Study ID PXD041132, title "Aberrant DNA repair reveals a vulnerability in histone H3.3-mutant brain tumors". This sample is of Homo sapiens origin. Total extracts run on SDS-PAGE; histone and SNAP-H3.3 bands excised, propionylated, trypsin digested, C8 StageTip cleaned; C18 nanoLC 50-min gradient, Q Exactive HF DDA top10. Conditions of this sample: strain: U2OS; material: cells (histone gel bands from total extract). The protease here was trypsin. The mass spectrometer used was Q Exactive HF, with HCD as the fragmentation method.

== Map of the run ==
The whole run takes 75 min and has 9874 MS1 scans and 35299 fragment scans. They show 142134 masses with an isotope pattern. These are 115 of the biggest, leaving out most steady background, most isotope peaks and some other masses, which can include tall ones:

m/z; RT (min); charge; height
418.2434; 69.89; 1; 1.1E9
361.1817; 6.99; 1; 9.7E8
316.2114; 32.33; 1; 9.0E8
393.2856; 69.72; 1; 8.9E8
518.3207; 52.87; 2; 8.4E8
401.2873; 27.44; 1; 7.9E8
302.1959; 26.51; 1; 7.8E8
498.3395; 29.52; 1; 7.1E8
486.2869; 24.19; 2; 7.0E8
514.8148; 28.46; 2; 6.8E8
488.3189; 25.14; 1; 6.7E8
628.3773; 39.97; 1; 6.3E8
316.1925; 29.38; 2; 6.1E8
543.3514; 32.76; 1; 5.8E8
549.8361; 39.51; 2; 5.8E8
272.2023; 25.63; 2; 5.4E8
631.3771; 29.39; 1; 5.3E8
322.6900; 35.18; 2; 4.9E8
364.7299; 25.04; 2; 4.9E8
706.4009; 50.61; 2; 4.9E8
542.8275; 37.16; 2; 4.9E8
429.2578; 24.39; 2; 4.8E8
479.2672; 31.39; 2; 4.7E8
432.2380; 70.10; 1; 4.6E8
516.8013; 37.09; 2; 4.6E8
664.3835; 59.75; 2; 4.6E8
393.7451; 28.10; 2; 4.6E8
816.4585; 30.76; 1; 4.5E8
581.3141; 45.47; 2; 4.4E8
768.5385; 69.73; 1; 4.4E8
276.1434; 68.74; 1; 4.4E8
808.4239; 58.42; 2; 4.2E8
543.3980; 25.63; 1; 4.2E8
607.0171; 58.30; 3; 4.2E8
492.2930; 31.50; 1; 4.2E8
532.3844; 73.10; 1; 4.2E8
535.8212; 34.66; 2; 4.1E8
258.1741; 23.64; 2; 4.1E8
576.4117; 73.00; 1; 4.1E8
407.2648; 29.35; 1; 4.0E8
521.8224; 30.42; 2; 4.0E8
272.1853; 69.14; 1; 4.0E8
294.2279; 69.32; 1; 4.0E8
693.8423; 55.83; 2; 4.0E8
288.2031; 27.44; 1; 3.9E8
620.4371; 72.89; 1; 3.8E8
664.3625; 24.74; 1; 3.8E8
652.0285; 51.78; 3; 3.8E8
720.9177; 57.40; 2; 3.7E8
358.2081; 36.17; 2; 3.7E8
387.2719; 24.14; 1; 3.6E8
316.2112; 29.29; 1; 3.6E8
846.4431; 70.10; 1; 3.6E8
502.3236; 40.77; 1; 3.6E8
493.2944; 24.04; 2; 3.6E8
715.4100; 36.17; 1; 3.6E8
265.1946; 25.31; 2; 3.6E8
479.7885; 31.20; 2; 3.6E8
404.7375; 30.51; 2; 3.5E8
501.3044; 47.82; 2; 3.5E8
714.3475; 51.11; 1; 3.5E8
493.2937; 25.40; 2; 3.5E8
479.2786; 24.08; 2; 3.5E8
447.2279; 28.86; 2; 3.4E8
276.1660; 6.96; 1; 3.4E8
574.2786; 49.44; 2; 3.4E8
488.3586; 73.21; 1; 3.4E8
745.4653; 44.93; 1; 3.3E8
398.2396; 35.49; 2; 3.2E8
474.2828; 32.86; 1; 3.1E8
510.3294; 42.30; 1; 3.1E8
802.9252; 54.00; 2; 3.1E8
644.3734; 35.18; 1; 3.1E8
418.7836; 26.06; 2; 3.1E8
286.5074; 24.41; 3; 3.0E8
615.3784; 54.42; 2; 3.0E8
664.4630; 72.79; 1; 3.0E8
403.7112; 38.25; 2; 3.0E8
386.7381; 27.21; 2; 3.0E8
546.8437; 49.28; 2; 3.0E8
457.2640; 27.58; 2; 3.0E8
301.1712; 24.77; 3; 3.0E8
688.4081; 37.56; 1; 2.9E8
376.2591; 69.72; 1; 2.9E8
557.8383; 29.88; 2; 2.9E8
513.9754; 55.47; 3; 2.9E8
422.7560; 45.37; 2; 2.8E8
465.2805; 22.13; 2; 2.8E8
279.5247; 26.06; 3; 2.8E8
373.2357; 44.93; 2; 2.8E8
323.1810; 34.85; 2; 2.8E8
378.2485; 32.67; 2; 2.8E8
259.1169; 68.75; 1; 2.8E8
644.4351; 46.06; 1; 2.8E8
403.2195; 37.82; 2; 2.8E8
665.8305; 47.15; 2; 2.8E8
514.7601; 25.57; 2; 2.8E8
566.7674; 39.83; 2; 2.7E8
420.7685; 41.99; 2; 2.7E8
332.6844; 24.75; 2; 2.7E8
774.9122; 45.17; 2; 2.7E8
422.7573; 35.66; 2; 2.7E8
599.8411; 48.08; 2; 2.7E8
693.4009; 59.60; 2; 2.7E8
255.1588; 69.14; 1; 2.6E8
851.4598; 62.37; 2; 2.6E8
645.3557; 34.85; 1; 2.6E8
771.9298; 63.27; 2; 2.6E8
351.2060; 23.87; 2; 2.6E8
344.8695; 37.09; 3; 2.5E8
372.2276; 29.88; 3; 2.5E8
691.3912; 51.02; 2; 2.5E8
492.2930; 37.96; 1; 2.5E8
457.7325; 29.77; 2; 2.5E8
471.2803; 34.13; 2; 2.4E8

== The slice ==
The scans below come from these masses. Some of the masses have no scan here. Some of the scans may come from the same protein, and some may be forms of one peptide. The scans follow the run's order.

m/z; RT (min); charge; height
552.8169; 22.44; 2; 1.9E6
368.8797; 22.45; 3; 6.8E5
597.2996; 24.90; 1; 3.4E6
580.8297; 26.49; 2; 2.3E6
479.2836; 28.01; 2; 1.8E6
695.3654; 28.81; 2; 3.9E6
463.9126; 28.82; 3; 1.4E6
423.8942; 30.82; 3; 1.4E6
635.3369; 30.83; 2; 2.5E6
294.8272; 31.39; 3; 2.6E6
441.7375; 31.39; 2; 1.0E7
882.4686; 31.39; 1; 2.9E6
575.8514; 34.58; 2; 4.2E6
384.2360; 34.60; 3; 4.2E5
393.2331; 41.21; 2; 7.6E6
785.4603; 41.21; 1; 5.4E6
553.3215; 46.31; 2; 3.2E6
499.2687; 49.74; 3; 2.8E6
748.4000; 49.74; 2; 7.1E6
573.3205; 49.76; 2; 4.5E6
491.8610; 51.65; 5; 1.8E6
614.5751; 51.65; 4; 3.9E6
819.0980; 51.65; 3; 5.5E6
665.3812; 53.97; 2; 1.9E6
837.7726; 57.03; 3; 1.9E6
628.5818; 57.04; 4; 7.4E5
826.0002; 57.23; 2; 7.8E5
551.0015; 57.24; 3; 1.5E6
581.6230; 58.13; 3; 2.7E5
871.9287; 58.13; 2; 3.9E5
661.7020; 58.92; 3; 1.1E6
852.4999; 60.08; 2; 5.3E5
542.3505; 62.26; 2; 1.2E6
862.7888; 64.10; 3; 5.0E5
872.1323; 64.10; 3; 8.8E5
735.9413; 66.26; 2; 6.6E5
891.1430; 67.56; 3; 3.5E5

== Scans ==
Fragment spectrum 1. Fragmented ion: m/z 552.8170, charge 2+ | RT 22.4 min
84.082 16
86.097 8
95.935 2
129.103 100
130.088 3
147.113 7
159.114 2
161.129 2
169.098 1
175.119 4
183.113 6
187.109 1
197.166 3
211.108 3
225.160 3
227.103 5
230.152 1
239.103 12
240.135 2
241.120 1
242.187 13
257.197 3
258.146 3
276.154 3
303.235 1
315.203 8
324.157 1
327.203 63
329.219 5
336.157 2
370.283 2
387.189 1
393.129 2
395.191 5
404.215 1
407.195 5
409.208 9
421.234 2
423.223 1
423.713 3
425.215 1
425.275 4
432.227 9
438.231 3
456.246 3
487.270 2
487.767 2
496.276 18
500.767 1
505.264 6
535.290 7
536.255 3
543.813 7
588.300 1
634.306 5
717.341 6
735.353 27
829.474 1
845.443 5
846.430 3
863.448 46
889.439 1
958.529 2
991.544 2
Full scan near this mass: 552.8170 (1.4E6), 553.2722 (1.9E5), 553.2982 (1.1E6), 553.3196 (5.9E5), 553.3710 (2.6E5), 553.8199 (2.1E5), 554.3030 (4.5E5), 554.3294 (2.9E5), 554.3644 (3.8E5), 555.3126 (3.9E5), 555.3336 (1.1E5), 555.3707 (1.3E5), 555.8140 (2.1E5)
Ions assigned: y1 (147.113), y2 (276.154), y3 (404.215), y4 (505.264), y5 (634.306), y6 (735.353), y7 (863.448), y7++ (432.227), y8 (991.544), y8++ (496.276), b2 (242.187), b3 (370.283), b7 (829.474), b8 (958.529), y1-H2O (129.103), y1-NH3 (130.088), y2-H2O (258.146), y3-NH3 (387.189), y6-H2O (717.341), y7-H2O (845.443), y7-NH3 (846.430), y7-H2O++ (423.223), y7-NH3++ (423.713), y8-H2O++ (487.270), y8-NH3++ (487.767), b2-NH3 (225.160), precursor-H2O++ (543.813), immonium K-NH3 (84.082), immonium L/I (86.097)
Best hit: LKKTETQEK
Confidence: 99%
Protein: Thymosin beta-10 (TMSB10, P63313) (or a close relative)

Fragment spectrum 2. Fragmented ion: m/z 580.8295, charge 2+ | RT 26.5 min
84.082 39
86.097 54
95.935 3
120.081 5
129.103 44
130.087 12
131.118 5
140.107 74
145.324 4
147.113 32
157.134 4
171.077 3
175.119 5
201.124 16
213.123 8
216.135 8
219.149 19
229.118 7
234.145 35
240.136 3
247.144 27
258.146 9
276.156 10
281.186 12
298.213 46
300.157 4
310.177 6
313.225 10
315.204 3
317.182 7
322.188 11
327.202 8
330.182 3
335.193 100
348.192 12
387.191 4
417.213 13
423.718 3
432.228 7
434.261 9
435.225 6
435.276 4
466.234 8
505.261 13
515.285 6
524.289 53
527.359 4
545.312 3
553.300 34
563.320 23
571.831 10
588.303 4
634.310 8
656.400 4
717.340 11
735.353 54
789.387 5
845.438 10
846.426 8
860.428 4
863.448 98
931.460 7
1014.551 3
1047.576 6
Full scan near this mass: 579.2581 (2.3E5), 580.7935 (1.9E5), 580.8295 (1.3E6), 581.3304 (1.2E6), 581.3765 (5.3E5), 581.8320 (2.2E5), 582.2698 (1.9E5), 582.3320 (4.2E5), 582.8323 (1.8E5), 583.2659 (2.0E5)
Relative to scan 1, the neutral mass is about 56.03 Da heavier. The peaks in common include scan 1's y1, y2, y4, y5, y6, y7 and y7++. Shifted by that mass, divided by the ion's charge: that scan's b2 to 298.213, b8 to 1014.551, y8 to 1047.576, y8++ to 524.289.
Ions assigned: y1 (147.113), y2 (276.156), y4 (505.261), y5 (634.310), y6 (735.353), y7 (863.448), y7++ (432.228), y8 (1047.576), y8++ (524.289), b2 (298.213), b4 (527.359), b5 (656.400), b8 (1014.551), y1-H2O (129.103), y1-NH3 (130.087), y2-H2O (258.146), y3-NH3 (387.191), y6-H2O (717.340), y7-H2O (845.438), y7-NH3 (846.426), y7-NH3++ (423.718), y8-H2O++ (515.285), b2-NH3 (281.186), precursor-H2O++ (571.831), internal-K[Propionyl]K (313.225), immonium K-NH3 (84.082), immonium L/I (86.097)
Best hit: LK[Propionyl]KTETQEK
Confidence: 90%
Protein: Thymosin beta-10 (TMSB10, P63313) (or a close relative)

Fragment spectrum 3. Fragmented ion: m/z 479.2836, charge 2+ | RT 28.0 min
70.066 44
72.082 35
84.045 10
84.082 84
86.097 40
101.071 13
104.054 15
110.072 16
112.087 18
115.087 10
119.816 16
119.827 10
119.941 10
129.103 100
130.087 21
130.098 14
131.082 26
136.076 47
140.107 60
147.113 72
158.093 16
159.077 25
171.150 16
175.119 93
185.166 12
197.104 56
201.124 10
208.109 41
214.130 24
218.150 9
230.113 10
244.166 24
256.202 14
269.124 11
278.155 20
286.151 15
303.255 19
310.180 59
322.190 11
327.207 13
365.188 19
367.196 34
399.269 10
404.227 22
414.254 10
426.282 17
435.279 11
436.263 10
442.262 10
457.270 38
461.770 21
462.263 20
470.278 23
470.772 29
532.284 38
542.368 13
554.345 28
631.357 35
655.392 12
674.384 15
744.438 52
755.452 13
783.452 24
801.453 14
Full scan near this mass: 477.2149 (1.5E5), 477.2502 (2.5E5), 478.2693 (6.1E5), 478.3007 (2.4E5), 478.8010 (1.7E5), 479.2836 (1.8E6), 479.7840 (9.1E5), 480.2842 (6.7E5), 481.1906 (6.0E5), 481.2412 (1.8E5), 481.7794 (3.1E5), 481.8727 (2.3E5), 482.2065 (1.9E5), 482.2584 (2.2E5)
Ions assigned: y1 (175.119), y3 (404.227), y4 (532.284), y5 (631.357), y6 (744.438), b2 (214.130), b4 (426.282), b5 (554.345), b6 (655.392), b7 (783.452), y1-NH3 (158.093), y2-NH3 (286.151), y7-NH3++ (442.262), b2-NH3 (197.104), a7 (755.452), precursor-H2O++ (470.278), precursor-NH3++ (470.772), immonium V (72.082), immonium Q-NH3 (84.045), immonium L/I (86.097), immonium Q (101.071), immonium R-NH3 (112.087)
Best hit: GRLVQTQR
Confidence: 99%
Protein: V-type proton ATPase subunit E 1 (ATP6V1E1, P36543) (or a close relative)

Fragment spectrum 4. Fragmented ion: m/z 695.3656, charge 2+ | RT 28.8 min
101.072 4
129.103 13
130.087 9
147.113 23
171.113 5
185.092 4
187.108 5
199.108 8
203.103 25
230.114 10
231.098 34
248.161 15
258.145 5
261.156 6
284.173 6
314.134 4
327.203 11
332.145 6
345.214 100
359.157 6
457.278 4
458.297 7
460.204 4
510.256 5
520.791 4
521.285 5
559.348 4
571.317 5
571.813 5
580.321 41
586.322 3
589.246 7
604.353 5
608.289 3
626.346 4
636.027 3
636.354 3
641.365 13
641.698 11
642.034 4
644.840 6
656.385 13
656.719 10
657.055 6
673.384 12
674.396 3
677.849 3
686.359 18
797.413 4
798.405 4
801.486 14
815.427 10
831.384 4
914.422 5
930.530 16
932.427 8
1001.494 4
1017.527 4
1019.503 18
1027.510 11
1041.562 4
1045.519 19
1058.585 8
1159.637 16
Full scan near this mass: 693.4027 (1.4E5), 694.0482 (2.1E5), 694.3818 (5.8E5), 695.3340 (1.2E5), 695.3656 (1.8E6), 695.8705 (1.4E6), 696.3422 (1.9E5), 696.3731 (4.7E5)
Ions assigned: y1 (147.113), y2 (248.161), y3 (345.214), y4 (458.297), y5 (559.348), y6 (673.384), y7 (801.486), y8 (930.530), y9 (1058.585), y10 (1159.637), y10++ (580.321), y11++ (644.840), b2 (231.098), b3 (332.145), b4 (460.204), b5 (589.246), b7 (831.384), b8 (932.427), b9 (1045.519), y1-H2O (129.103), y1-NH3 (130.087), y3-H2O (327.203), y9-NH3 (1041.562), y9-H2O++ (520.791), y9-NH3++ (521.285), y10-H2O++ (571.317), y10-NH3++ (571.813), b3-H2O (314.134), b8-H2O (914.422), b9-H2O (1027.510), a2 (203.103), a9 (1017.527), precursor-H2O++ (686.359), internal-PT-CO (171.113), internal-PT (199.108), internal-TQ (230.114), internal-EK (258.145), internal-ETQ (359.157), internal-KNTL (457.278), immonium Q (101.072)
Best hit: TETQEKNTLPTK
Confidence: 99%
Protein: Thymosin beta-10 (TMSB10, P63313)

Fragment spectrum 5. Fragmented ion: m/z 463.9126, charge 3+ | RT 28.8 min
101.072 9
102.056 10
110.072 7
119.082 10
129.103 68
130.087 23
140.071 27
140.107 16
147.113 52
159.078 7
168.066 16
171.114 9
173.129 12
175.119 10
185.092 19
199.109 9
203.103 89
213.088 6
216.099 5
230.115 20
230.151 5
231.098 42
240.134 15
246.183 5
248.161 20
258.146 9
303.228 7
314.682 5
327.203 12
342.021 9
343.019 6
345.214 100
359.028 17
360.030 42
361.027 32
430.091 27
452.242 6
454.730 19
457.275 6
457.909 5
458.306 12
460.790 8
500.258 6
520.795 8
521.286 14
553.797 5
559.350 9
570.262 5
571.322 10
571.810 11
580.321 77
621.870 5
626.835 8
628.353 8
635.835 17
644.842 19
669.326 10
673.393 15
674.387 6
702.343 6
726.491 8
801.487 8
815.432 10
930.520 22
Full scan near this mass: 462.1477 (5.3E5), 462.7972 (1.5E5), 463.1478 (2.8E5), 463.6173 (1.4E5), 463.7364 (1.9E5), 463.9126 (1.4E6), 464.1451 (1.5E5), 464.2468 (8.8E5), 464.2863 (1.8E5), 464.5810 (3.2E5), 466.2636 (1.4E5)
The same neutral mass as scan 4, in a different charge state and at about the same time. The peaks in common include that scan's y2, y3, y5, y6, y7, y8, y10++ and y11++.
Ions assigned: y1 (147.113), y2 (248.161), y3 (345.214), y5 (559.350), y6 (673.393), y7 (801.487), y8 (930.520), y10++ (580.321), y11++ (644.842), b2 (231.098), y1-H2O (129.103), y1-NH3 (130.087), y2-H2O (230.151), y3-H2O (327.203), y9-H2O++ (520.795), y9-NH3++ (521.286), y10-H2O++ (571.322), y10-NH3++ (571.810), y11-H2O++ (635.835), b2-H2O (213.088), a2 (203.103), precursor-H2O+++ (457.909), internal-PT-CO (171.114), internal-PT (199.109), internal-NT (216.099), internal-TQ (230.115), internal-EK-H2O (240.134), internal-EK (258.146), internal-KNTL (457.275), immonium Q (101.072), immonium E (102.056)
Best hit: TETQEKNTLPTK
Confidence: 99%
Protein: Thymosin beta-10 (TMSB10, P63313)

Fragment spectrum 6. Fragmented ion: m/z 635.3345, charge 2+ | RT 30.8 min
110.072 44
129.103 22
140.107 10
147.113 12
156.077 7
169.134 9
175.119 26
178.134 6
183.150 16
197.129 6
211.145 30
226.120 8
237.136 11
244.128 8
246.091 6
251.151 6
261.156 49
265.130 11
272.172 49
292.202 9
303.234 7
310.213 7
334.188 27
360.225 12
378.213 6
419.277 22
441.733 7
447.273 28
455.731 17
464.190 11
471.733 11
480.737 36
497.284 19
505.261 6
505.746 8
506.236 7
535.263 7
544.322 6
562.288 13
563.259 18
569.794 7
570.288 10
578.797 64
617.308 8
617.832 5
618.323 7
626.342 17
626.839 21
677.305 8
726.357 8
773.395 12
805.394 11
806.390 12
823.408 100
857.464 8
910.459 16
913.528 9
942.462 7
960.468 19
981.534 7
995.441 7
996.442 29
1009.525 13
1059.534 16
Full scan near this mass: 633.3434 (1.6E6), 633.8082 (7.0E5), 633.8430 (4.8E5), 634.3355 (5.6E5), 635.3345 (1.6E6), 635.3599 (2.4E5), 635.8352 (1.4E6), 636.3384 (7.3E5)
Ions assigned: y1 (147.113), y2 (261.156), y3 (360.225), y4 (497.284), y6 (726.357), y7 (823.408), y8 (960.468), y8++ (480.737), y9 (1059.534), y10++ (578.797), b2 (211.145), b3 (310.213), b4 (447.273), b5 (544.322), b7 (773.395), b8 (910.459), b8++ (455.731), b9 (1009.525), b9++ (505.261), b10++ (562.288), y1-H2O (129.103), y2-NH3 (244.128), y7-H2O (805.394), y8-H2O (942.462), y8-H2O++ (471.733), y10-H2O++ (569.794), y10-NH3++ (570.288), b3-H2O (292.202), a2 (183.150), a4 (419.277), a9 (981.534), internal-PV-CO (169.134), internal-PV (197.129), internal-VH (237.136), internal-PVH (334.188), internal-HPND (464.190), internal-PNDHV (563.259), internal-PNDHVN (677.305), immonium H (110.072)
Best hit: IPVHPNDHVNK
Confidence: 90%
Protein: Fumarate hydratase, mitochondrial (FH, P07954)

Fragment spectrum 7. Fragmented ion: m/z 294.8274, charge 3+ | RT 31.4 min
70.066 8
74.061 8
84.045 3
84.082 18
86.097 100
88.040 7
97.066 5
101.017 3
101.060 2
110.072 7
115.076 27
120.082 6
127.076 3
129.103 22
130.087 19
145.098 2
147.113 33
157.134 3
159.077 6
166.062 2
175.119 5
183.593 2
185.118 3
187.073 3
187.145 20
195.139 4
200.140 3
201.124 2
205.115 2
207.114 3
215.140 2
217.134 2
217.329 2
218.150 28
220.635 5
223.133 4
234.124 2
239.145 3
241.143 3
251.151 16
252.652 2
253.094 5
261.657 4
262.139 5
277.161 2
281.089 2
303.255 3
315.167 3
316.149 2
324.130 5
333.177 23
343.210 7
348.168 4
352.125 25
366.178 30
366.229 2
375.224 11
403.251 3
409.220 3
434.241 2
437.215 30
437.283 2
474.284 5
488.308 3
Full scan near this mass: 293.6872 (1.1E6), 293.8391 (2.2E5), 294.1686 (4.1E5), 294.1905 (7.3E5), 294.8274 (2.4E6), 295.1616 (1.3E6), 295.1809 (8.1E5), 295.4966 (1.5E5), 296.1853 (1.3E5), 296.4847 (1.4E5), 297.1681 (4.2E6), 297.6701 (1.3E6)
Ions assigned: y1 (147.113), y1++ (74.061), y2 (218.150), y3 (333.177), b2 (251.151), b3 (366.178), b3++ (183.593), b4 (437.215), y1-H2O (129.103), y1-NH3 (130.087), y2-H2O (200.140), y2-NH3 (201.124), y3-H2O (315.167), y3-NH3 (316.149), b3-H2O (348.168), a4 (409.220), internal-DA-CO (159.077), internal-DA (187.073), internal-HD (253.094), internal-HDA (324.130), immonium K-NH3 (84.082), immonium L/I (86.097), immonium D (88.040), immonium H (110.072)
Best hit: LHDALDAK
Confidence: 99%
Protein: Fumarate hydratase, mitochondrial (FH, P07954)

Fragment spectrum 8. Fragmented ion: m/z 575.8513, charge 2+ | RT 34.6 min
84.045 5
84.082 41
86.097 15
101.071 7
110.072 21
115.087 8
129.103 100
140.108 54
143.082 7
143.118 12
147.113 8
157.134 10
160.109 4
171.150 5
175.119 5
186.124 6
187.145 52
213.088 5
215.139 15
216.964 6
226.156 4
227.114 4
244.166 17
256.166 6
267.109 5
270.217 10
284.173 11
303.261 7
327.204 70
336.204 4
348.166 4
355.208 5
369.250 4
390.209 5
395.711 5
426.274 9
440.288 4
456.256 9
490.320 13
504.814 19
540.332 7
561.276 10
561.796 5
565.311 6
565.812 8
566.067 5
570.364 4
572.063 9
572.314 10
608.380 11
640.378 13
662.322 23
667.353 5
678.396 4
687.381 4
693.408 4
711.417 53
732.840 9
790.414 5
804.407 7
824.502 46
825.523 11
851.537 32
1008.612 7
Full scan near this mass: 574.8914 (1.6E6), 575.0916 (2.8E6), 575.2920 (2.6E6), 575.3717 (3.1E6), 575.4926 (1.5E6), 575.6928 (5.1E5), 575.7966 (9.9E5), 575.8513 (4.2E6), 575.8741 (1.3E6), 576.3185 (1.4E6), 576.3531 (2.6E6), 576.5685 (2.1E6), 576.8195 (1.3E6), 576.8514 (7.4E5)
Ions assigned: y1 (147.113), y2 (284.173), y3 (355.208), y4 (456.256), y5 (640.378), y6 (711.417), y7 (824.502), y8 (1008.612), y8++ (504.814), y9++ (540.332), b2 (143.082), b3 (327.204), b4 (440.288), b5++ (256.166), y1-H2O (129.103), y6-H2O (693.408), a2 (115.087), internal-AK[Propionyl]I (369.250), immonium K-NH3 (84.082), immonium L/I (86.097), immonium H (110.072)
Best hit: AAK[Propionyl]IAK[Propionyl]TAHK
Confidence: 90%
Protein: Fumarate hydratase, mitochondrial (FH, P07954)

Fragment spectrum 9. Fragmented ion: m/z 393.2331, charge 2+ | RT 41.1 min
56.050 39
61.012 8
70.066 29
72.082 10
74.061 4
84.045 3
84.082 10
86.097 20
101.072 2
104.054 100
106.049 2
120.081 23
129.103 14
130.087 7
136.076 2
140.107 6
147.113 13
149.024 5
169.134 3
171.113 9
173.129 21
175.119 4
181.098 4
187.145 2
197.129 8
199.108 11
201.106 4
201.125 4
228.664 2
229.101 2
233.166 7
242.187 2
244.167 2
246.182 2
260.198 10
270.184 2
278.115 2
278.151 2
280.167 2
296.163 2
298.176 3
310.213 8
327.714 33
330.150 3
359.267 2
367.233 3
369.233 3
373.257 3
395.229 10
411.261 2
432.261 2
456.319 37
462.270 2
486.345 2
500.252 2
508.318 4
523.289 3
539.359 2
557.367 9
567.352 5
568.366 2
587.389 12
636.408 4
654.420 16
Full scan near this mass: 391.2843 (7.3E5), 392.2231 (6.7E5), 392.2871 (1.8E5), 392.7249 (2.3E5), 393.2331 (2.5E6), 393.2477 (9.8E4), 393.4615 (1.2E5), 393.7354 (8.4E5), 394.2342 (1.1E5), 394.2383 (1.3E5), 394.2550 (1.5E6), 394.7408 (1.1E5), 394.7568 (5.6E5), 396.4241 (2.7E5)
Ions assigned: y1 (147.113), y2 (260.198), y3 (359.267), y4 (456.319), y4++ (228.664), y5 (557.367), y6 (654.420), y6++ (327.714), b2 (229.101), b3 (330.150), y1-H2O (129.103), y1-NH3 (130.087), y2-H2O (242.187), y5-H2O (539.359), y5-H2O++ (270.184), y6-H2O (636.408), a2 (201.106), internal-PV-CO (169.134), internal-PT-CO (171.113), internal-PT-H2O (181.098), internal-PV (197.129), internal-PT (199.108), internal-PTP-H2O (278.151), internal-TPV-H2O (280.167), internal-PTP (296.163), internal-TPV (298.176), internal-PVI (310.213), internal-PTPV (395.229), internal-TPVI (411.261), internal-PTPVI (508.318), immonium P (70.066), immonium V (72.082), immonium T (74.061), immonium K-NH3 (84.082), immonium L/I (86.097), immonium M (104.054)
Best hit: MPTPVIK
Confidence: 99%
Protein: Fumarate hydratase, mitochondrial (FH, P07954)

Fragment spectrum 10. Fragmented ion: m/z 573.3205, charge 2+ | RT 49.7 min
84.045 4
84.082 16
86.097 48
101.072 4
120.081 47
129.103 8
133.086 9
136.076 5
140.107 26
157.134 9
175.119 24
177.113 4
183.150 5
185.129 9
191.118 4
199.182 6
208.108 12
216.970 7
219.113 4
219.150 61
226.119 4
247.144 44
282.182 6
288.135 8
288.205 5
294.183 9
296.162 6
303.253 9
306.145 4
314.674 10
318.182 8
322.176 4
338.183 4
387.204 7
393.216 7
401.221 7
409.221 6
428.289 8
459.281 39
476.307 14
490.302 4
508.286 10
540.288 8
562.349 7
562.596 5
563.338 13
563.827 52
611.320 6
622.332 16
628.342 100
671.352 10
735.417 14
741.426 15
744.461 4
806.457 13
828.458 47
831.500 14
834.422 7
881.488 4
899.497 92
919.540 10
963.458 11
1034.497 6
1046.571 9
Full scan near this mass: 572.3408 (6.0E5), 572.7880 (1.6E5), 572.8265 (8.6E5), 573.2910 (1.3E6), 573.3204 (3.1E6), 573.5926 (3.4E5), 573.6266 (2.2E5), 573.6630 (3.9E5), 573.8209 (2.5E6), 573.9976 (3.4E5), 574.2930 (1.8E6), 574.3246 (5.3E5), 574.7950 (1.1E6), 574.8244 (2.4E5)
Ions assigned: y1 (175.119), y5 (628.342), y5++ (314.674), y6 (741.426), y7 (828.458), y8 (899.497), y9 (1046.571), b2 (247.144), b3 (318.182), y5-NH3 (611.320), y8-H2O (881.488), b4-H2O (387.204), a2 (219.150), internal-FA-CO (191.118), internal-FA (219.113), internal-PQ (226.119), internal-FAS-H2O (288.135), internal-FAS (306.145), immonium E-H2O (84.045), immonium L/I (86.097), immonium Q (101.072), immonium F (120.081)
Best hit: VFASLPQVER
Confidence: 99%
Protein: WD repeat-containing protein 1 (WDR1, O75083)
Likely also present: LAEYYGLYR (2+, m/z 574.30): b2 (185.129), y2 (338.183), y4 (508.286), y5 (671.352), y7 (963.458), y8 (1034.497)

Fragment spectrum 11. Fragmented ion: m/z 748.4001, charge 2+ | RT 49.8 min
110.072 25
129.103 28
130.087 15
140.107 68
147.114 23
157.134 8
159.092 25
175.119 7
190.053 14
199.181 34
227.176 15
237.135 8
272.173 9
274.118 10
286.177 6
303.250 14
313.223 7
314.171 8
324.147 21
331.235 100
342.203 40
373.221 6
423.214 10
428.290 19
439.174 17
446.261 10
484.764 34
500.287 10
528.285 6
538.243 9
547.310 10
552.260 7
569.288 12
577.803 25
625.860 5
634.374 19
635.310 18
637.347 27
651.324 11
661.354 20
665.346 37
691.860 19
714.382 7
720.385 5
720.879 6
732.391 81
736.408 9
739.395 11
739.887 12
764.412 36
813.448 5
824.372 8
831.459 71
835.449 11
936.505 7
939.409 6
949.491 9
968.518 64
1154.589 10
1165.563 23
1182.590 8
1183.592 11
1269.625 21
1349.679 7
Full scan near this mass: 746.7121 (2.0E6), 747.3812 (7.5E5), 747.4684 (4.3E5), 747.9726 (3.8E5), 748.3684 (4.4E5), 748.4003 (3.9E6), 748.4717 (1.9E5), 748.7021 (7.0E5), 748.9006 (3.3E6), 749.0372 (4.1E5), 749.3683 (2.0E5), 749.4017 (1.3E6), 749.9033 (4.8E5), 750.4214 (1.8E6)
Ions assigned: y1 (147.114), y2 (331.235), y3 (446.261), y4 (547.310), y5 (661.354), y6 (732.391), y7 (831.459), y8 (968.518), y8++ (484.764), y9 (1154.589), y9++ (577.803), y10 (1269.625), y10++ (635.310), y11++ (691.860), b2 (227.176), b3 (342.203), b4 (528.285), b5 (665.346), b6 (764.412), b7 (835.449), b8 (949.491), b10 (1165.563), b11 (1349.679), y1-H2O (129.103), y1-NH3 (130.087), y2-H2O (313.223), y6-H2O (714.382), y7-H2O (813.448), y9-NH3++ (569.288), a2 (199.181), a4 (500.287), a5 (637.347), precursor-H2O++ (739.395), precursor-NH3++ (739.887), internal-HV (237.135), internal-WH (324.147), internal-WHV (423.214), internal-DWH (439.174), internal-DWHV (538.243), internal-LDWH (552.260), immonium H (110.072), immonium W (159.092)
Best hit: ILDWHVANTDK[Propionyl]K
Confidence: 90%
Protein: Transaldolase (TALDO1, P37837)

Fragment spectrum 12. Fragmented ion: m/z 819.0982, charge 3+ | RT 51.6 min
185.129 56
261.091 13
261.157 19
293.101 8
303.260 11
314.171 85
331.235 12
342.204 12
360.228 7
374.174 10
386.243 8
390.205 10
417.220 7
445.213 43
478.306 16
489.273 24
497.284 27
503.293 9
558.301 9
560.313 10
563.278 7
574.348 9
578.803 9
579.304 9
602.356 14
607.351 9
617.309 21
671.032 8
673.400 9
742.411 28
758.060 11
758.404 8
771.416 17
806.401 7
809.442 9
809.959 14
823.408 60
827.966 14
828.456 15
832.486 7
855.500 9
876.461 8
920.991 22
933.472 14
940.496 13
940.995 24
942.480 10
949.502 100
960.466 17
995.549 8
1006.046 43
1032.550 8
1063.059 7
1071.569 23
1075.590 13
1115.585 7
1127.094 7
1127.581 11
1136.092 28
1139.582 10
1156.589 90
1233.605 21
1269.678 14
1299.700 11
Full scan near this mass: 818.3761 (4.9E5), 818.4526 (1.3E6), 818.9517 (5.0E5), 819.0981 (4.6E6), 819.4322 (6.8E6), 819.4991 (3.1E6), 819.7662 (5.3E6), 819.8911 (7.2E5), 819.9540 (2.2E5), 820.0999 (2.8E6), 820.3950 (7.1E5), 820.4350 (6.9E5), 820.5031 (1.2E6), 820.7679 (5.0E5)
Compared with scan 6, this peptide measures about 1185.62 Da heavier. The peaks in common include scan 6's y2, y3, y4, y7, y8 and y10++.
Ions assigned: y2 (261.157), y3 (360.228), y4 (497.284), y7 (823.408), y8 (960.466), y10 (1156.589), y10++ (578.803), y11 (1269.678), y14++ (771.416), y15++ (827.966), y17++ (920.991), y18++ (949.502), y19++ (1006.046), y20++ (1071.569), y21++ (1136.092), b2 (185.129), b3 (314.171), b4 (445.213), b5 (558.301), b13 (1299.700), y10-NH3 (1139.582), y18-H2O++ (940.496), y18-NH3++ (940.995), y20-NH3++ (1063.059), y21-H2O++ (1127.094), y21-NH3++ (1127.581), a4 (417.220), internal-EM (261.091), internal-IEM (374.174), internal-LGSK (386.243), y10++ M+1 (579.304)
Best hit: AIEMLGGELGSKIPVHPNDHVNK
Confidence: 99%
Protein: Fumarate hydratase, mitochondrial (FH, P07954)

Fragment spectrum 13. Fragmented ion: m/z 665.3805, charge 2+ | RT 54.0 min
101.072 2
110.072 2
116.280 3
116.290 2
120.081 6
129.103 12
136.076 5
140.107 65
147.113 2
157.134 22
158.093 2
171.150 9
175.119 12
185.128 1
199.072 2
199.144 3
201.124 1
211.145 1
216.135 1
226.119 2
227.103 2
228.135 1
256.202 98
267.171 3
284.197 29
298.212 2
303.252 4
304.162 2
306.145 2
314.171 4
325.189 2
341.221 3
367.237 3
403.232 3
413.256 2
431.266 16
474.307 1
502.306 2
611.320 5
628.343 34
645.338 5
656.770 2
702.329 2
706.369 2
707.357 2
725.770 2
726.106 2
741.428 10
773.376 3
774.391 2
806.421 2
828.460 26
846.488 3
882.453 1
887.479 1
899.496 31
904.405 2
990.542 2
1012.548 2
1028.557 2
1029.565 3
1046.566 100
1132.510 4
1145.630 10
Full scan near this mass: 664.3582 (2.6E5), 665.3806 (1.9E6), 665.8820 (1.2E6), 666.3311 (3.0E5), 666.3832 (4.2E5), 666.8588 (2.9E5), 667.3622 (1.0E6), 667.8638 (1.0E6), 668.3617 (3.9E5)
Relative to scan 10, this peptide measures about 184.12 Da heavier. The peaks in common include scan 10's y1, y5, y6, y7, y8 and y9. Shifted by that mass: scan 10's b2 to 431.266 (b3 here), b3 to 502.306 (b4 here).
Ions assigned: y1 (175.119), y2 (304.162), y3 (403.232), y5 (628.343), y6 (741.428), y7 (828.460), y8 (899.496), y9 (1046.566), y10 (1145.630), b2 (284.197), b3 (431.266), b4 (502.306), y1-NH3 (158.093), y5-NH3 (611.320), y9-H2O (1028.557), b2-NH3 (267.171), b3-H2O (413.256), a1 (157.134), a2 (256.202), a4 (474.307), internal-SL (201.124), internal-LP (211.145), internal-PQ (226.119), internal-QV (228.135), internal-FAS (306.145), internal-PQV (325.189), immonium Q (101.072), immonium F (120.081)
Best hit: K[Propionyl]VFASLPQVER
Confidence: 85%
Protein: WD repeat-containing protein 1 (WDR1, O75083)

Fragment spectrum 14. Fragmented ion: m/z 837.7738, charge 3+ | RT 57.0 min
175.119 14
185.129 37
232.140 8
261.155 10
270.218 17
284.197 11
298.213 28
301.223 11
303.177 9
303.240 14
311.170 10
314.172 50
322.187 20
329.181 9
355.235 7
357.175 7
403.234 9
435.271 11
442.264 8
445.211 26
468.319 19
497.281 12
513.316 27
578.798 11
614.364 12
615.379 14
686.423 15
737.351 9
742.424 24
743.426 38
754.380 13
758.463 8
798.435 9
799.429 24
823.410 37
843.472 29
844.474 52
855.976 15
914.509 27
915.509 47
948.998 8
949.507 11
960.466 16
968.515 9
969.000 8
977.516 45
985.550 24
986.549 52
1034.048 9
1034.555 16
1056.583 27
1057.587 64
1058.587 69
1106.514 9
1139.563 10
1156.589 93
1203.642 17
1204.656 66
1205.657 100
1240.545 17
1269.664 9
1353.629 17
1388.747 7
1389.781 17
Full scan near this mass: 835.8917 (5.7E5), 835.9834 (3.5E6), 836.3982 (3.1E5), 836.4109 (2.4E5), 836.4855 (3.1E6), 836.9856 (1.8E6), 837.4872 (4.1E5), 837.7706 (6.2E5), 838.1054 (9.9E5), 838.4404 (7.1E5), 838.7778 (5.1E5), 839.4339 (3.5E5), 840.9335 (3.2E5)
Relative to scan 12, this peptide measures about 56.03 Da heavier. Recurring here: that scan's b4, y2, y4, y7, y8, y10, y10++ and y11. Moved by the same mass, divided by the ion's charge: that scan's y14++ to 799.429, y15++ to 855.976, y17++ to 948.998, y18++ to 977.516, y19++ to 1034.048.
Ions assigned: y2 (261.155), y4 (497.281), y7 (823.410), y8 (960.466), y10 (1156.589), y10++ (578.798), y11 (1269.664), y14++ (799.429), y15++ (855.976), y17++ (948.998), y18++ (977.516), y19++ (1034.048), b2 (185.129), b3 (314.172), b4 (445.211), y10-NH3 (1139.563), y18-H2O++ (968.515), y18-NH3++ (969.000), internal-GSK[Propionyl]-H2O (311.170), internal-GSK[Propionyl] (329.181), internal-LGGE (357.175), internal-LGSK[Propionyl] (442.264), y17++ M+1 (949.507), y19++ M+1 (1034.555)
Best hit: AIEMLGGELGSK[Propionyl]IPVHPNDHVNK
Confidence: 85%
Protein: Fumarate hydratase, mitochondrial (FH, P07954)

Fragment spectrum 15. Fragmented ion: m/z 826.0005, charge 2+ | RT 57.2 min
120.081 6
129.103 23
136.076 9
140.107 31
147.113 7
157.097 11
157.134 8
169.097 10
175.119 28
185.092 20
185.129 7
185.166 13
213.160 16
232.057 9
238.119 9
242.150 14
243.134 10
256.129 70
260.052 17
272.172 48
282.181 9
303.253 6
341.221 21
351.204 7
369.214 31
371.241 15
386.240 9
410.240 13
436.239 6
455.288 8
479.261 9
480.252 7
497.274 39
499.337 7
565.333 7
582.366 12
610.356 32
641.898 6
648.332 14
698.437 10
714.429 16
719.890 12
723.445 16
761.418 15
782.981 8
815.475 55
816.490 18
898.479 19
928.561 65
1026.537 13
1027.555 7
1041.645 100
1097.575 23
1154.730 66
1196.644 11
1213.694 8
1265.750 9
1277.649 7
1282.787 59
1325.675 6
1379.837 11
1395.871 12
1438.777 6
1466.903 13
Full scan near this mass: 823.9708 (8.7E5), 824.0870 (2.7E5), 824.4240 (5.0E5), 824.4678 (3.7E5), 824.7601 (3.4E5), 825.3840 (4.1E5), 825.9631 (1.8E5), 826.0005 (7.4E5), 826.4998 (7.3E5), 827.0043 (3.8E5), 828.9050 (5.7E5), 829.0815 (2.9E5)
Ions assigned: y1 (175.119), y2 (272.172), y3 (371.241), y4 (499.337), y6 (714.429), y7 (815.475), y8 (928.561), y9 (1041.645), y10 (1154.730), y11 (1282.787), y11++ (641.898), y12 (1395.871), y12++ (698.437), y13 (1466.903), b2 (185.092), b3 (256.129), b4 (369.214), b5 (497.274), b6 (610.356), b7 (723.445), b13 (1379.837), y11-NH3 (1265.750), b3-H2O (238.119), b4-H2O (351.204), b5-H2O (479.261), b5-NH3 (480.252), a2 (157.097), a4 (341.221), a6 (582.366), internal-AL-CO (157.134), internal-PA (169.097), internal-AL (185.129), internal-LQ (242.150), internal-PAL (282.181), internal-PALQ (410.240)
Best hit: SPALQILLTNTKVPR
Confidence: 99%
Protein: Mevalonate kinase (MVK, Q03426)

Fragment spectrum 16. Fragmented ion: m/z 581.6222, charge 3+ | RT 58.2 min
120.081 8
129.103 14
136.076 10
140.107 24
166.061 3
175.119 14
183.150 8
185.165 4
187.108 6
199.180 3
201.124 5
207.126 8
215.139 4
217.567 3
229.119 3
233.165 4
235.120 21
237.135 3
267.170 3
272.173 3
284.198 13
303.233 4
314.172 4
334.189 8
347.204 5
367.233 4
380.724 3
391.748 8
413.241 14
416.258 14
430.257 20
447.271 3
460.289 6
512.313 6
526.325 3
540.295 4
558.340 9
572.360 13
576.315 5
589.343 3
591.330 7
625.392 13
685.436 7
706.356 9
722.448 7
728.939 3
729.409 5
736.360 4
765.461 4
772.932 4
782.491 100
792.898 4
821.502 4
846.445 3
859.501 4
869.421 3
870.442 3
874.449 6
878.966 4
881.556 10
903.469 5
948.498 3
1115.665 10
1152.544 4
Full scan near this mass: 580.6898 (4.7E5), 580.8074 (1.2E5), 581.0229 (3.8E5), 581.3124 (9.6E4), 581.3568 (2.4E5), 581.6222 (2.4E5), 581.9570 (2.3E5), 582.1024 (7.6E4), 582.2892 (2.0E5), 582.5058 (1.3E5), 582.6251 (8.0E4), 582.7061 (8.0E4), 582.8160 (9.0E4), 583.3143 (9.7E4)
Ions assigned: y1 (175.119), y3 (347.204), y4 (460.289), y5 (591.330), y6 (706.356), y7 (869.421), y12++ (736.360), y13++ (792.898), b8 (874.449), b10 (1152.544), a8 (846.445), immonium F (120.081), immonium Y (136.076)
Best hit: ASISRDPFYDMLATR
Confidence: 99%
Protein: Cytohesin-3 (CYTH3, O43739)

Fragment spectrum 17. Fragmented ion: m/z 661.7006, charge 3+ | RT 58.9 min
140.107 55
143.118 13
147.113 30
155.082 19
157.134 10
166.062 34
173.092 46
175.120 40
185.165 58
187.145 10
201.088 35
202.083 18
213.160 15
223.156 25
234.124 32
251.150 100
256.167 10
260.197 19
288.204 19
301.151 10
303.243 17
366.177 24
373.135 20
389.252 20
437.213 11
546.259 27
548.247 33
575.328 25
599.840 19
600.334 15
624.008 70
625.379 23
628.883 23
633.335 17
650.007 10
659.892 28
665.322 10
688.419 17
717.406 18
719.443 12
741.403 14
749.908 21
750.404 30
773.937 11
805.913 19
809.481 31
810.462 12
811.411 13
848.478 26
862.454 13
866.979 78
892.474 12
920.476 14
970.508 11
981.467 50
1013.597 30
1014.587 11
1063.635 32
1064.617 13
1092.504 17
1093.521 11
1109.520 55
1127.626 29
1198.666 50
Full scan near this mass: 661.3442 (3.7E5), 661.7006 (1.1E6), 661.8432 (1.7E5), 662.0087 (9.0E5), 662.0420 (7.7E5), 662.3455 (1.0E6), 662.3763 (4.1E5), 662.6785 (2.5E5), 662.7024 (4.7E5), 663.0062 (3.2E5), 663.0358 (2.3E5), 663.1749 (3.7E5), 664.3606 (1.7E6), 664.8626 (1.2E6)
Relative to scan 7, this peptide measures about 1100.62 Da heavier. Shared peaks include that scan's b2, b3, b4 and y1.
Ions assigned: y1 (147.113), y2 (260.197), y3++ (187.145), y6 (719.443), y7 (848.478), y11++ (659.892), y12++ (717.406), y13++ (773.937), y15++ (866.979), y16+++ (624.008), b2 (251.150), b3 (366.177), b4 (437.213), b6 (665.322), b8 (920.476), b14++ (805.913), b15++ (862.454), a2 (223.156)
Best hit: LHDALDAK[Propionyl]SKEFAQIIK
Confidence: 55%
Alternative assignments: LHDALDAKSK[Propionyl]EFAQIIK [35%]
Protein: Fumarate hydratase, mitochondrial (FH, P07954)

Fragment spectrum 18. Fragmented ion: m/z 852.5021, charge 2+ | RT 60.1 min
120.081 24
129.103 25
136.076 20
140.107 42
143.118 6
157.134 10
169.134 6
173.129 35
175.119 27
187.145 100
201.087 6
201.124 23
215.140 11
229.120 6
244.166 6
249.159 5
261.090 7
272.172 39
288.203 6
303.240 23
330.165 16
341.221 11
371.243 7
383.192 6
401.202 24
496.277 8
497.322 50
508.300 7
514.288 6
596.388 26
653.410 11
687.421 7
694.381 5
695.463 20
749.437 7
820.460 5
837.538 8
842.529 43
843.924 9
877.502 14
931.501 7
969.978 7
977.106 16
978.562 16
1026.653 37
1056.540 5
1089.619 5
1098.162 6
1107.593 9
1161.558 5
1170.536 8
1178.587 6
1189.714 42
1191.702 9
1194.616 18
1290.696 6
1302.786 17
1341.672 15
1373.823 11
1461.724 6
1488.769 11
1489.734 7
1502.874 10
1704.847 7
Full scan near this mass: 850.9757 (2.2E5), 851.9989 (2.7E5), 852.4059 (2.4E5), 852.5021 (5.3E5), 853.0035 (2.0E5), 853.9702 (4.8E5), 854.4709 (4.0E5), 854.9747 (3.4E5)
Ions assigned: y1 (175.119), y2 (272.172), y4 (497.322), y5 (596.388), y6 (695.463), y7 (842.529), y8 (1026.653), y9 (1189.714), y10 (1302.786), y11 (1373.823), y11++ (687.421), y12 (1502.874), b2 (201.124), b3 (330.165), b4 (401.202), b5 (514.288), b9 (1107.593), b4-H2O (383.192), b5-H2O (496.277), b9-H2O (1089.619), a2 (173.129), internal-EA (201.087), internal-VE (229.120), immonium F (120.081), immonium Y (136.076)
Best hit: TVEALYK[Propionyl]FVVPKPR at M+1
Confidence: 90%
Protein: Solute carrier family 25 member 3 (SLC25A3, Q00325)

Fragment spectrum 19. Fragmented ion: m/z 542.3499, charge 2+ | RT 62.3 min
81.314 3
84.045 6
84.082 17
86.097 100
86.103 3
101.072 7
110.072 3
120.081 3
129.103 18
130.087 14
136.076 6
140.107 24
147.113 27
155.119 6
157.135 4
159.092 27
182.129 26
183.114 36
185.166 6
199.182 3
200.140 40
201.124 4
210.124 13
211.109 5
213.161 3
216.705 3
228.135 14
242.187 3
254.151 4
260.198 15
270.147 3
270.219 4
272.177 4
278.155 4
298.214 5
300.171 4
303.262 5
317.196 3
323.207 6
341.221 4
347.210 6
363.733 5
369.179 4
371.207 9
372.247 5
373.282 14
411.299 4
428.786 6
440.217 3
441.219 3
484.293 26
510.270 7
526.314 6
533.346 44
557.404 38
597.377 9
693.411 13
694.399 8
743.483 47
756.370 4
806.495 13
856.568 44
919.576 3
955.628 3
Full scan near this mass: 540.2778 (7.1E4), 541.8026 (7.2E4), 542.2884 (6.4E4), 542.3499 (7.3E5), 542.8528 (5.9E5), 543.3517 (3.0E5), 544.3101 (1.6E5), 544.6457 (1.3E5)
Ions assigned: y1 (147.113), y2 (260.198), y3 (373.282), y4 (557.404), y5 (743.483), y5++ (372.247), y6 (856.568), y6++ (428.786), y7 (955.628), b2 (228.135), b3 (341.221), y1-H2O (129.103), y1-NH3 (130.087), y2-H2O (242.187), y5-NH3++ (363.733), b2-H2O (210.124), b2-NH3 (211.109), b3-H2O (323.207), b4-NH3 (510.270), b5-H2O (693.411), b5-NH3 (694.399), b5-H2O++ (347.210), b6-H2O (806.495), b7-H2O (919.576), a1 (101.072), a2 (200.140), precursor-H2O++ (533.346), internal-VL-CO (185.166), internal-VL (213.161), internal-K[Propionyl]L-CO (270.219), internal-LW-CO (272.177), internal-K[Propionyl]L (298.214), internal-LW (300.171), internal-WK[Propionyl] (371.207), internal-K[Propionyl]LL (411.299), internal-LWK[Propionyl] (484.293), internal-LWK[Propionyl]L (597.377), immonium Q-NH3 (84.045), immonium K-NH3 (84.082), immonium L/I (86.097), immonium W (159.092)
Best hit: QVLWK[Propionyl]LLK
Confidence: 90%
Protein: Methylated-DNA--protein-cysteine methyltransferase (MGMT, P16455)

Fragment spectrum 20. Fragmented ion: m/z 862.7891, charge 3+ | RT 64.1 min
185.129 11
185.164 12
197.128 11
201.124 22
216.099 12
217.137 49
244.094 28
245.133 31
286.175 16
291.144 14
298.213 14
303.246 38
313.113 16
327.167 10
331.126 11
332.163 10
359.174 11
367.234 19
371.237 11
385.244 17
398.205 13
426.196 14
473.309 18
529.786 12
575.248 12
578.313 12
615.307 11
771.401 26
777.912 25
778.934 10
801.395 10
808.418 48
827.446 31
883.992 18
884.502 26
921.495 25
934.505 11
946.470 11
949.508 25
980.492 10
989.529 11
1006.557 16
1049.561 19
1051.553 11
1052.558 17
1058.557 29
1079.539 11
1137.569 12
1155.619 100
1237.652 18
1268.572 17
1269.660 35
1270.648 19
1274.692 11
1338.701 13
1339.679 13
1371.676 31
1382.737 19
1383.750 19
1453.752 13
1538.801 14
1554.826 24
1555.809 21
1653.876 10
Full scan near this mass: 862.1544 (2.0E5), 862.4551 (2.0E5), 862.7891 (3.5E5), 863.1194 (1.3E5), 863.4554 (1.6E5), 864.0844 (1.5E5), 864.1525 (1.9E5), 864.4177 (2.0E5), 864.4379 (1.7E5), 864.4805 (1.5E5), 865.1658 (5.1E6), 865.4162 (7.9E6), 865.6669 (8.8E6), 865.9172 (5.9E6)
Ions assigned: y4 (473.309), y7 (808.418), y8 (921.495), y9 (1058.557), y9++ (529.786), y10 (1155.619), y10++ (578.313), y11 (1269.660), y12 (1382.737), y13 (1453.752), y14 (1554.826), y14++ (777.912), y15 (1653.876), y15++ (827.446), y16++ (883.992), y17++ (949.508), y19++ (1049.561), b2 (245.133), b3 (359.174), b5 (575.248), y2-NH3 (201.124), a2 (217.137), internal-AL (185.129), internal-NE-CO (216.099), internal-NE (244.094), internal-TAL (286.175), internal-NES-H2O (313.113), internal-NES (331.126), internal-SLM (332.163), internal-LVTA (385.244), y16++ M+1 (884.502), y12 M+1 (1383.750)
Best hit: LMNESLMLVTALNPHIGYDK[Propionyl]AAK at M+1
Confidence: 55%
Alternative assignments: LMNESLMLVTALNPHIGYDKAAK[Propionyl] at M+1 [20%]
Protein: Fumarate hydratase, mitochondrial (FH, P07954), if the peptide is right

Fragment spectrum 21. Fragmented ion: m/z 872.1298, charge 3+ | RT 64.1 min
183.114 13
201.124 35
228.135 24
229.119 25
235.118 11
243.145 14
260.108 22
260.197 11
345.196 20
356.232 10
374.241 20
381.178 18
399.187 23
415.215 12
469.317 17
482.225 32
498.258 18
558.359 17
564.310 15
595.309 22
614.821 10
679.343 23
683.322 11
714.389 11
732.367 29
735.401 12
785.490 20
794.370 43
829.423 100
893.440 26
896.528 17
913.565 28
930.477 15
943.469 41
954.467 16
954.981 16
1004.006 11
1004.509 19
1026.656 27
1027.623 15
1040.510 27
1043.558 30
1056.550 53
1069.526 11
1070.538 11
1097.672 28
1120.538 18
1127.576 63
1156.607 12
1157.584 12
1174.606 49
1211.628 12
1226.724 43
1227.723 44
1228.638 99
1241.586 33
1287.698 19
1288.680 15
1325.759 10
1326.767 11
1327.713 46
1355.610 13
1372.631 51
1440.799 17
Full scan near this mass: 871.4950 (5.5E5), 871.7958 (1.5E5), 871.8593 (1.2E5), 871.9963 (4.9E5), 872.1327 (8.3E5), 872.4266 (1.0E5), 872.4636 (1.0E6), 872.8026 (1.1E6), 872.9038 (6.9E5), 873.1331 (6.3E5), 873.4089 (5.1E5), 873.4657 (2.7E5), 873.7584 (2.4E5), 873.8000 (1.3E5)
Ions assigned: y4 (482.225), y5 (595.309), y6 (732.367), y7 (829.423), y7++ (415.215), y8 (943.469), y9 (1056.550), y10 (1127.576), y11 (1228.638), y11++ (614.821), y12 (1327.713), y13 (1440.799), b2 (228.135), b3 (356.232), b4 (469.317), b6 (714.389), b8 (930.477), b9 (1043.558), b10 (1174.606), b11 (1287.698), y11-NH3 (1211.628), b10-H2O (1156.607), b10-NH3 (1157.584), b13-H2O++ (735.401), internal-SL-H2O (183.114), internal-SL (201.124), internal-PH (235.118), internal-NK (243.145)
Best hit: INKLMNESLMLVTALNPHIGYDK
Confidence: 99%
Protein: Fumarate hydratase, mitochondrial (FH, P07954)

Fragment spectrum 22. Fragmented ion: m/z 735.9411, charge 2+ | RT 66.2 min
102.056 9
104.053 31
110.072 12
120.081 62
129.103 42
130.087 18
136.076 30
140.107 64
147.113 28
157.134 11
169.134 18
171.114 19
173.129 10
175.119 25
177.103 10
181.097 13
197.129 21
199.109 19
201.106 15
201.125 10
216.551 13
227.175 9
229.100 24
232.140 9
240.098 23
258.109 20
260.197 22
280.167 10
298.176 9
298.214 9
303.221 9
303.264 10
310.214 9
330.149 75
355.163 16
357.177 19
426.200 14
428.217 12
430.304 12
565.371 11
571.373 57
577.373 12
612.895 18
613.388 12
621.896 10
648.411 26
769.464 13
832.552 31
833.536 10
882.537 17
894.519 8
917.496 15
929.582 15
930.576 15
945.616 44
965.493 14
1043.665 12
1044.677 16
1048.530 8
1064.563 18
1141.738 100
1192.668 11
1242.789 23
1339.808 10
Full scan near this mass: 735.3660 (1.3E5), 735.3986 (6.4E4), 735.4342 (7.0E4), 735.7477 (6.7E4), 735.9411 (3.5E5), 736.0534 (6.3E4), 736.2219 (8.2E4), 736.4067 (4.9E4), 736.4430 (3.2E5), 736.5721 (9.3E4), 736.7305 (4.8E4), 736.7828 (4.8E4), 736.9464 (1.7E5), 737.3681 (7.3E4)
Against scan 9, this peptide measures about 685.42 Da heavier. The peaks in common include scan 9's b2, b3, y1 and y2. Moved by the same mass, divided by the ion's charge: that scan's y3 to 1044.677 (y9 here), y4 to 1141.738 (y10 here), y4++ to 571.373 (y10++ here), y5 to 1242.789 (y11 here).
Ions assigned: y1 (147.113), y2 (260.197), y4 (430.304), y5 (577.373), y6 (648.411), y8 (945.616), y9 (1044.677), y10 (1141.738), y10++ (571.373), y11 (1242.789), y11++ (621.896), b2 (229.100), b3 (330.149), b8 (894.519), y1-H2O (129.103), y1-NH3 (130.087), y11-H2O++ (612.895), y11-NH3++ (613.388), a2 (201.106), internal-PV-CO (169.134), internal-GI (171.114), internal-PT-H2O (181.097), internal-PV (197.129), internal-PT (199.109), internal-IL (227.175), internal-TPV-H2O (280.167), internal-TPV (298.176), internal-IK[Propionyl] (298.214), internal-PVI (310.214), internal-PVIK[Propionyl]A (565.371), immonium M (104.053), immonium F (120.081)
Best hit: MPTPVIK[Propionyl]AFGILK
Confidence: 90%
Protein: Fumarate hydratase, mitochondrial (FH, P07954)

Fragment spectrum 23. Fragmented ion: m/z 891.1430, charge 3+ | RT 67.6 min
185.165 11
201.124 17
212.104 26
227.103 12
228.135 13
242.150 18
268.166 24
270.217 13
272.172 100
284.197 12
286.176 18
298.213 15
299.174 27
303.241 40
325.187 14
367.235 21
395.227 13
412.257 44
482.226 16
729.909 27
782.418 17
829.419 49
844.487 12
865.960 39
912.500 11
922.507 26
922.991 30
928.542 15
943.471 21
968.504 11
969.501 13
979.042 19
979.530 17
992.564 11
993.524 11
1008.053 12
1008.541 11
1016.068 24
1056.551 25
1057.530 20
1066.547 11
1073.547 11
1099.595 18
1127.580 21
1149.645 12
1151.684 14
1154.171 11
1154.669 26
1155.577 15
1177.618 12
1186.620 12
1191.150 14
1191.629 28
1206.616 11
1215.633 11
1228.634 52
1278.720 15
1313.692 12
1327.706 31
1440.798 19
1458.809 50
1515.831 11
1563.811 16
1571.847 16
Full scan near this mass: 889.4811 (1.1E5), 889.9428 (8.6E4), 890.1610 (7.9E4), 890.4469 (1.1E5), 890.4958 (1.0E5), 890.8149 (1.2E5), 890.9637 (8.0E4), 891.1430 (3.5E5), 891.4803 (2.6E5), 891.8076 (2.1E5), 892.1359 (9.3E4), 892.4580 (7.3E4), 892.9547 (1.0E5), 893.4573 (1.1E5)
Ions assigned: y4 (482.226), y7 (829.419), y8 (943.471), y9 (1056.551), y10 (1127.580), y11 (1228.634), y12 (1327.706), y13 (1440.798), y14 (1571.847), y19++ (1073.547), b2 (228.135), b3 (412.257), b9 (1099.595), b3-NH3 (395.227), b8-H2O (968.504), b16-H2O++ (912.500), internal-TAL-H2O (268.166), internal-TAL (286.176), internal-ALN (299.174), internal-LNP (325.187), b8-H2O M+1 (969.501)
Best hit: INK[Propionyl]LMNESLMLVTALNPHIGYDK at M+1
Confidence: 90%
Protein: Fumarate hydratase, mitochondrial (FH, P07954)

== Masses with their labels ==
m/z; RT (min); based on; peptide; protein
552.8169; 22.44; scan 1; LKKTETQEK; TMSB10 (or a close relative)
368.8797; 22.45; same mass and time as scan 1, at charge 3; LKKTETQEK; TMSB10 (or a close relative)
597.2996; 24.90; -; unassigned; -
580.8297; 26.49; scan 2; LK[Propionyl]KTETQEK; TMSB10 (or a close relative)
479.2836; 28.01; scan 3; GRLVQTQR; ATP6V1E1 (or a close relative)
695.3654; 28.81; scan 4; TETQEKNTLPTK; TMSB10
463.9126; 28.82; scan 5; TETQEKNTLPTK; TMSB10
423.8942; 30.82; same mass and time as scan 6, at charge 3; IPVHPNDHVNK; FH
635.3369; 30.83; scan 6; IPVHPNDHVNK; FH
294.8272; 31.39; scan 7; LHDALDAK; FH
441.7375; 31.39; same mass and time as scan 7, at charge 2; LHDALDAK; FH
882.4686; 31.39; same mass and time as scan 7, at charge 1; LHDALDAK; FH
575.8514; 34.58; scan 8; AAK[Propionyl]IAK[Propionyl]TAHK; FH
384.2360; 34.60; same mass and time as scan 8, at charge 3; AAK[Propionyl]IAK[Propionyl]TAHK; FH
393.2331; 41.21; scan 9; MPTPVIK; FH
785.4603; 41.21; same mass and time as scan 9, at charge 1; MPTPVIK; FH
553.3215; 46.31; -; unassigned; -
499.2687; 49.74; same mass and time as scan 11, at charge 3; ILDWHVANTDK[Propionyl]K; TALDO1
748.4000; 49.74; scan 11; ILDWHVANTDK[Propionyl]K; TALDO1
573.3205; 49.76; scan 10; VFASLPQVER; WDR1
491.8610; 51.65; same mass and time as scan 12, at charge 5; AIEMLGGELGSKIPVHPNDHVNK; FH
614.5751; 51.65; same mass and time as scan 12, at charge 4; AIEMLGGELGSKIPVHPNDHVNK; FH
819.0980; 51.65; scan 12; AIEMLGGELGSKIPVHPNDHVNK; FH
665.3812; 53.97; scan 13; K[Propionyl]VFASLPQVER; WDR1
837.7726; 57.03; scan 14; AIEMLGGELGSK[Propionyl]IPVHPNDHVNK; FH
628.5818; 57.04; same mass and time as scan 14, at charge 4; AIEMLGGELGSK[Propionyl]IPVHPNDHVNK; FH
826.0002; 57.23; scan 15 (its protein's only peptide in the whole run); SPALQILLTNTKVPR; MVK (rests on one peptide)
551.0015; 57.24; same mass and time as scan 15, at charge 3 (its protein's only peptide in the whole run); SPALQILLTNTKVPR; MVK (rests on one peptide)
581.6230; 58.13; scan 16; ASISRDPFYDMLATR; CYTH3
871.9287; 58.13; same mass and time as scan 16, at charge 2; ASISRDPFYDMLATR; CYTH3
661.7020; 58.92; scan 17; LHDALDAK[Propionyl]SKEFAQIIK (site uncertain); FH
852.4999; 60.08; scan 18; TVEALYK[Propionyl]FVVPKPR at M+1; SLC25A3
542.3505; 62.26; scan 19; QVLWK[Propionyl]LLK; MGMT
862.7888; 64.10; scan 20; LMNESLMLVTALNPHIGYDK[Propionyl]AAK at M+1 (uncertain); FH, if the peptide is right
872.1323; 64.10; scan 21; INKLMNESLMLVTALNPHIGYDK; FH
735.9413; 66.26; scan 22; MPTPVIK[Propionyl]AFGILK; FH
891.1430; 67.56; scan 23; INK[Propionyl]LMNESLMLVTALNPHIGYDK at M+1; FH

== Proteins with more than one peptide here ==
- Scans 1, 2, 4 and 5: 2 peptides of Thymosin beta-10 (TMSB10, P63313). These scans cover residues 18-32 of its 44 residues. 1 of the peptides could also come from a close relative.
- Scans 6, 7, 8, 9, 12, 14, 17, 21, 22 and 23: 8 peptides of Fumarate hydratase, mitochondrial (FH, P07954). These scans cover residues 88-100, 161-183, 214-230 and 445-477 of its 510 residues. Scan 20 may belong here too.
- Scans 10 and 13: 2 peptides of WD repeat-containing protein 1 (WDR1, O75083). These scans cover residues 7-17 of its 606 residues.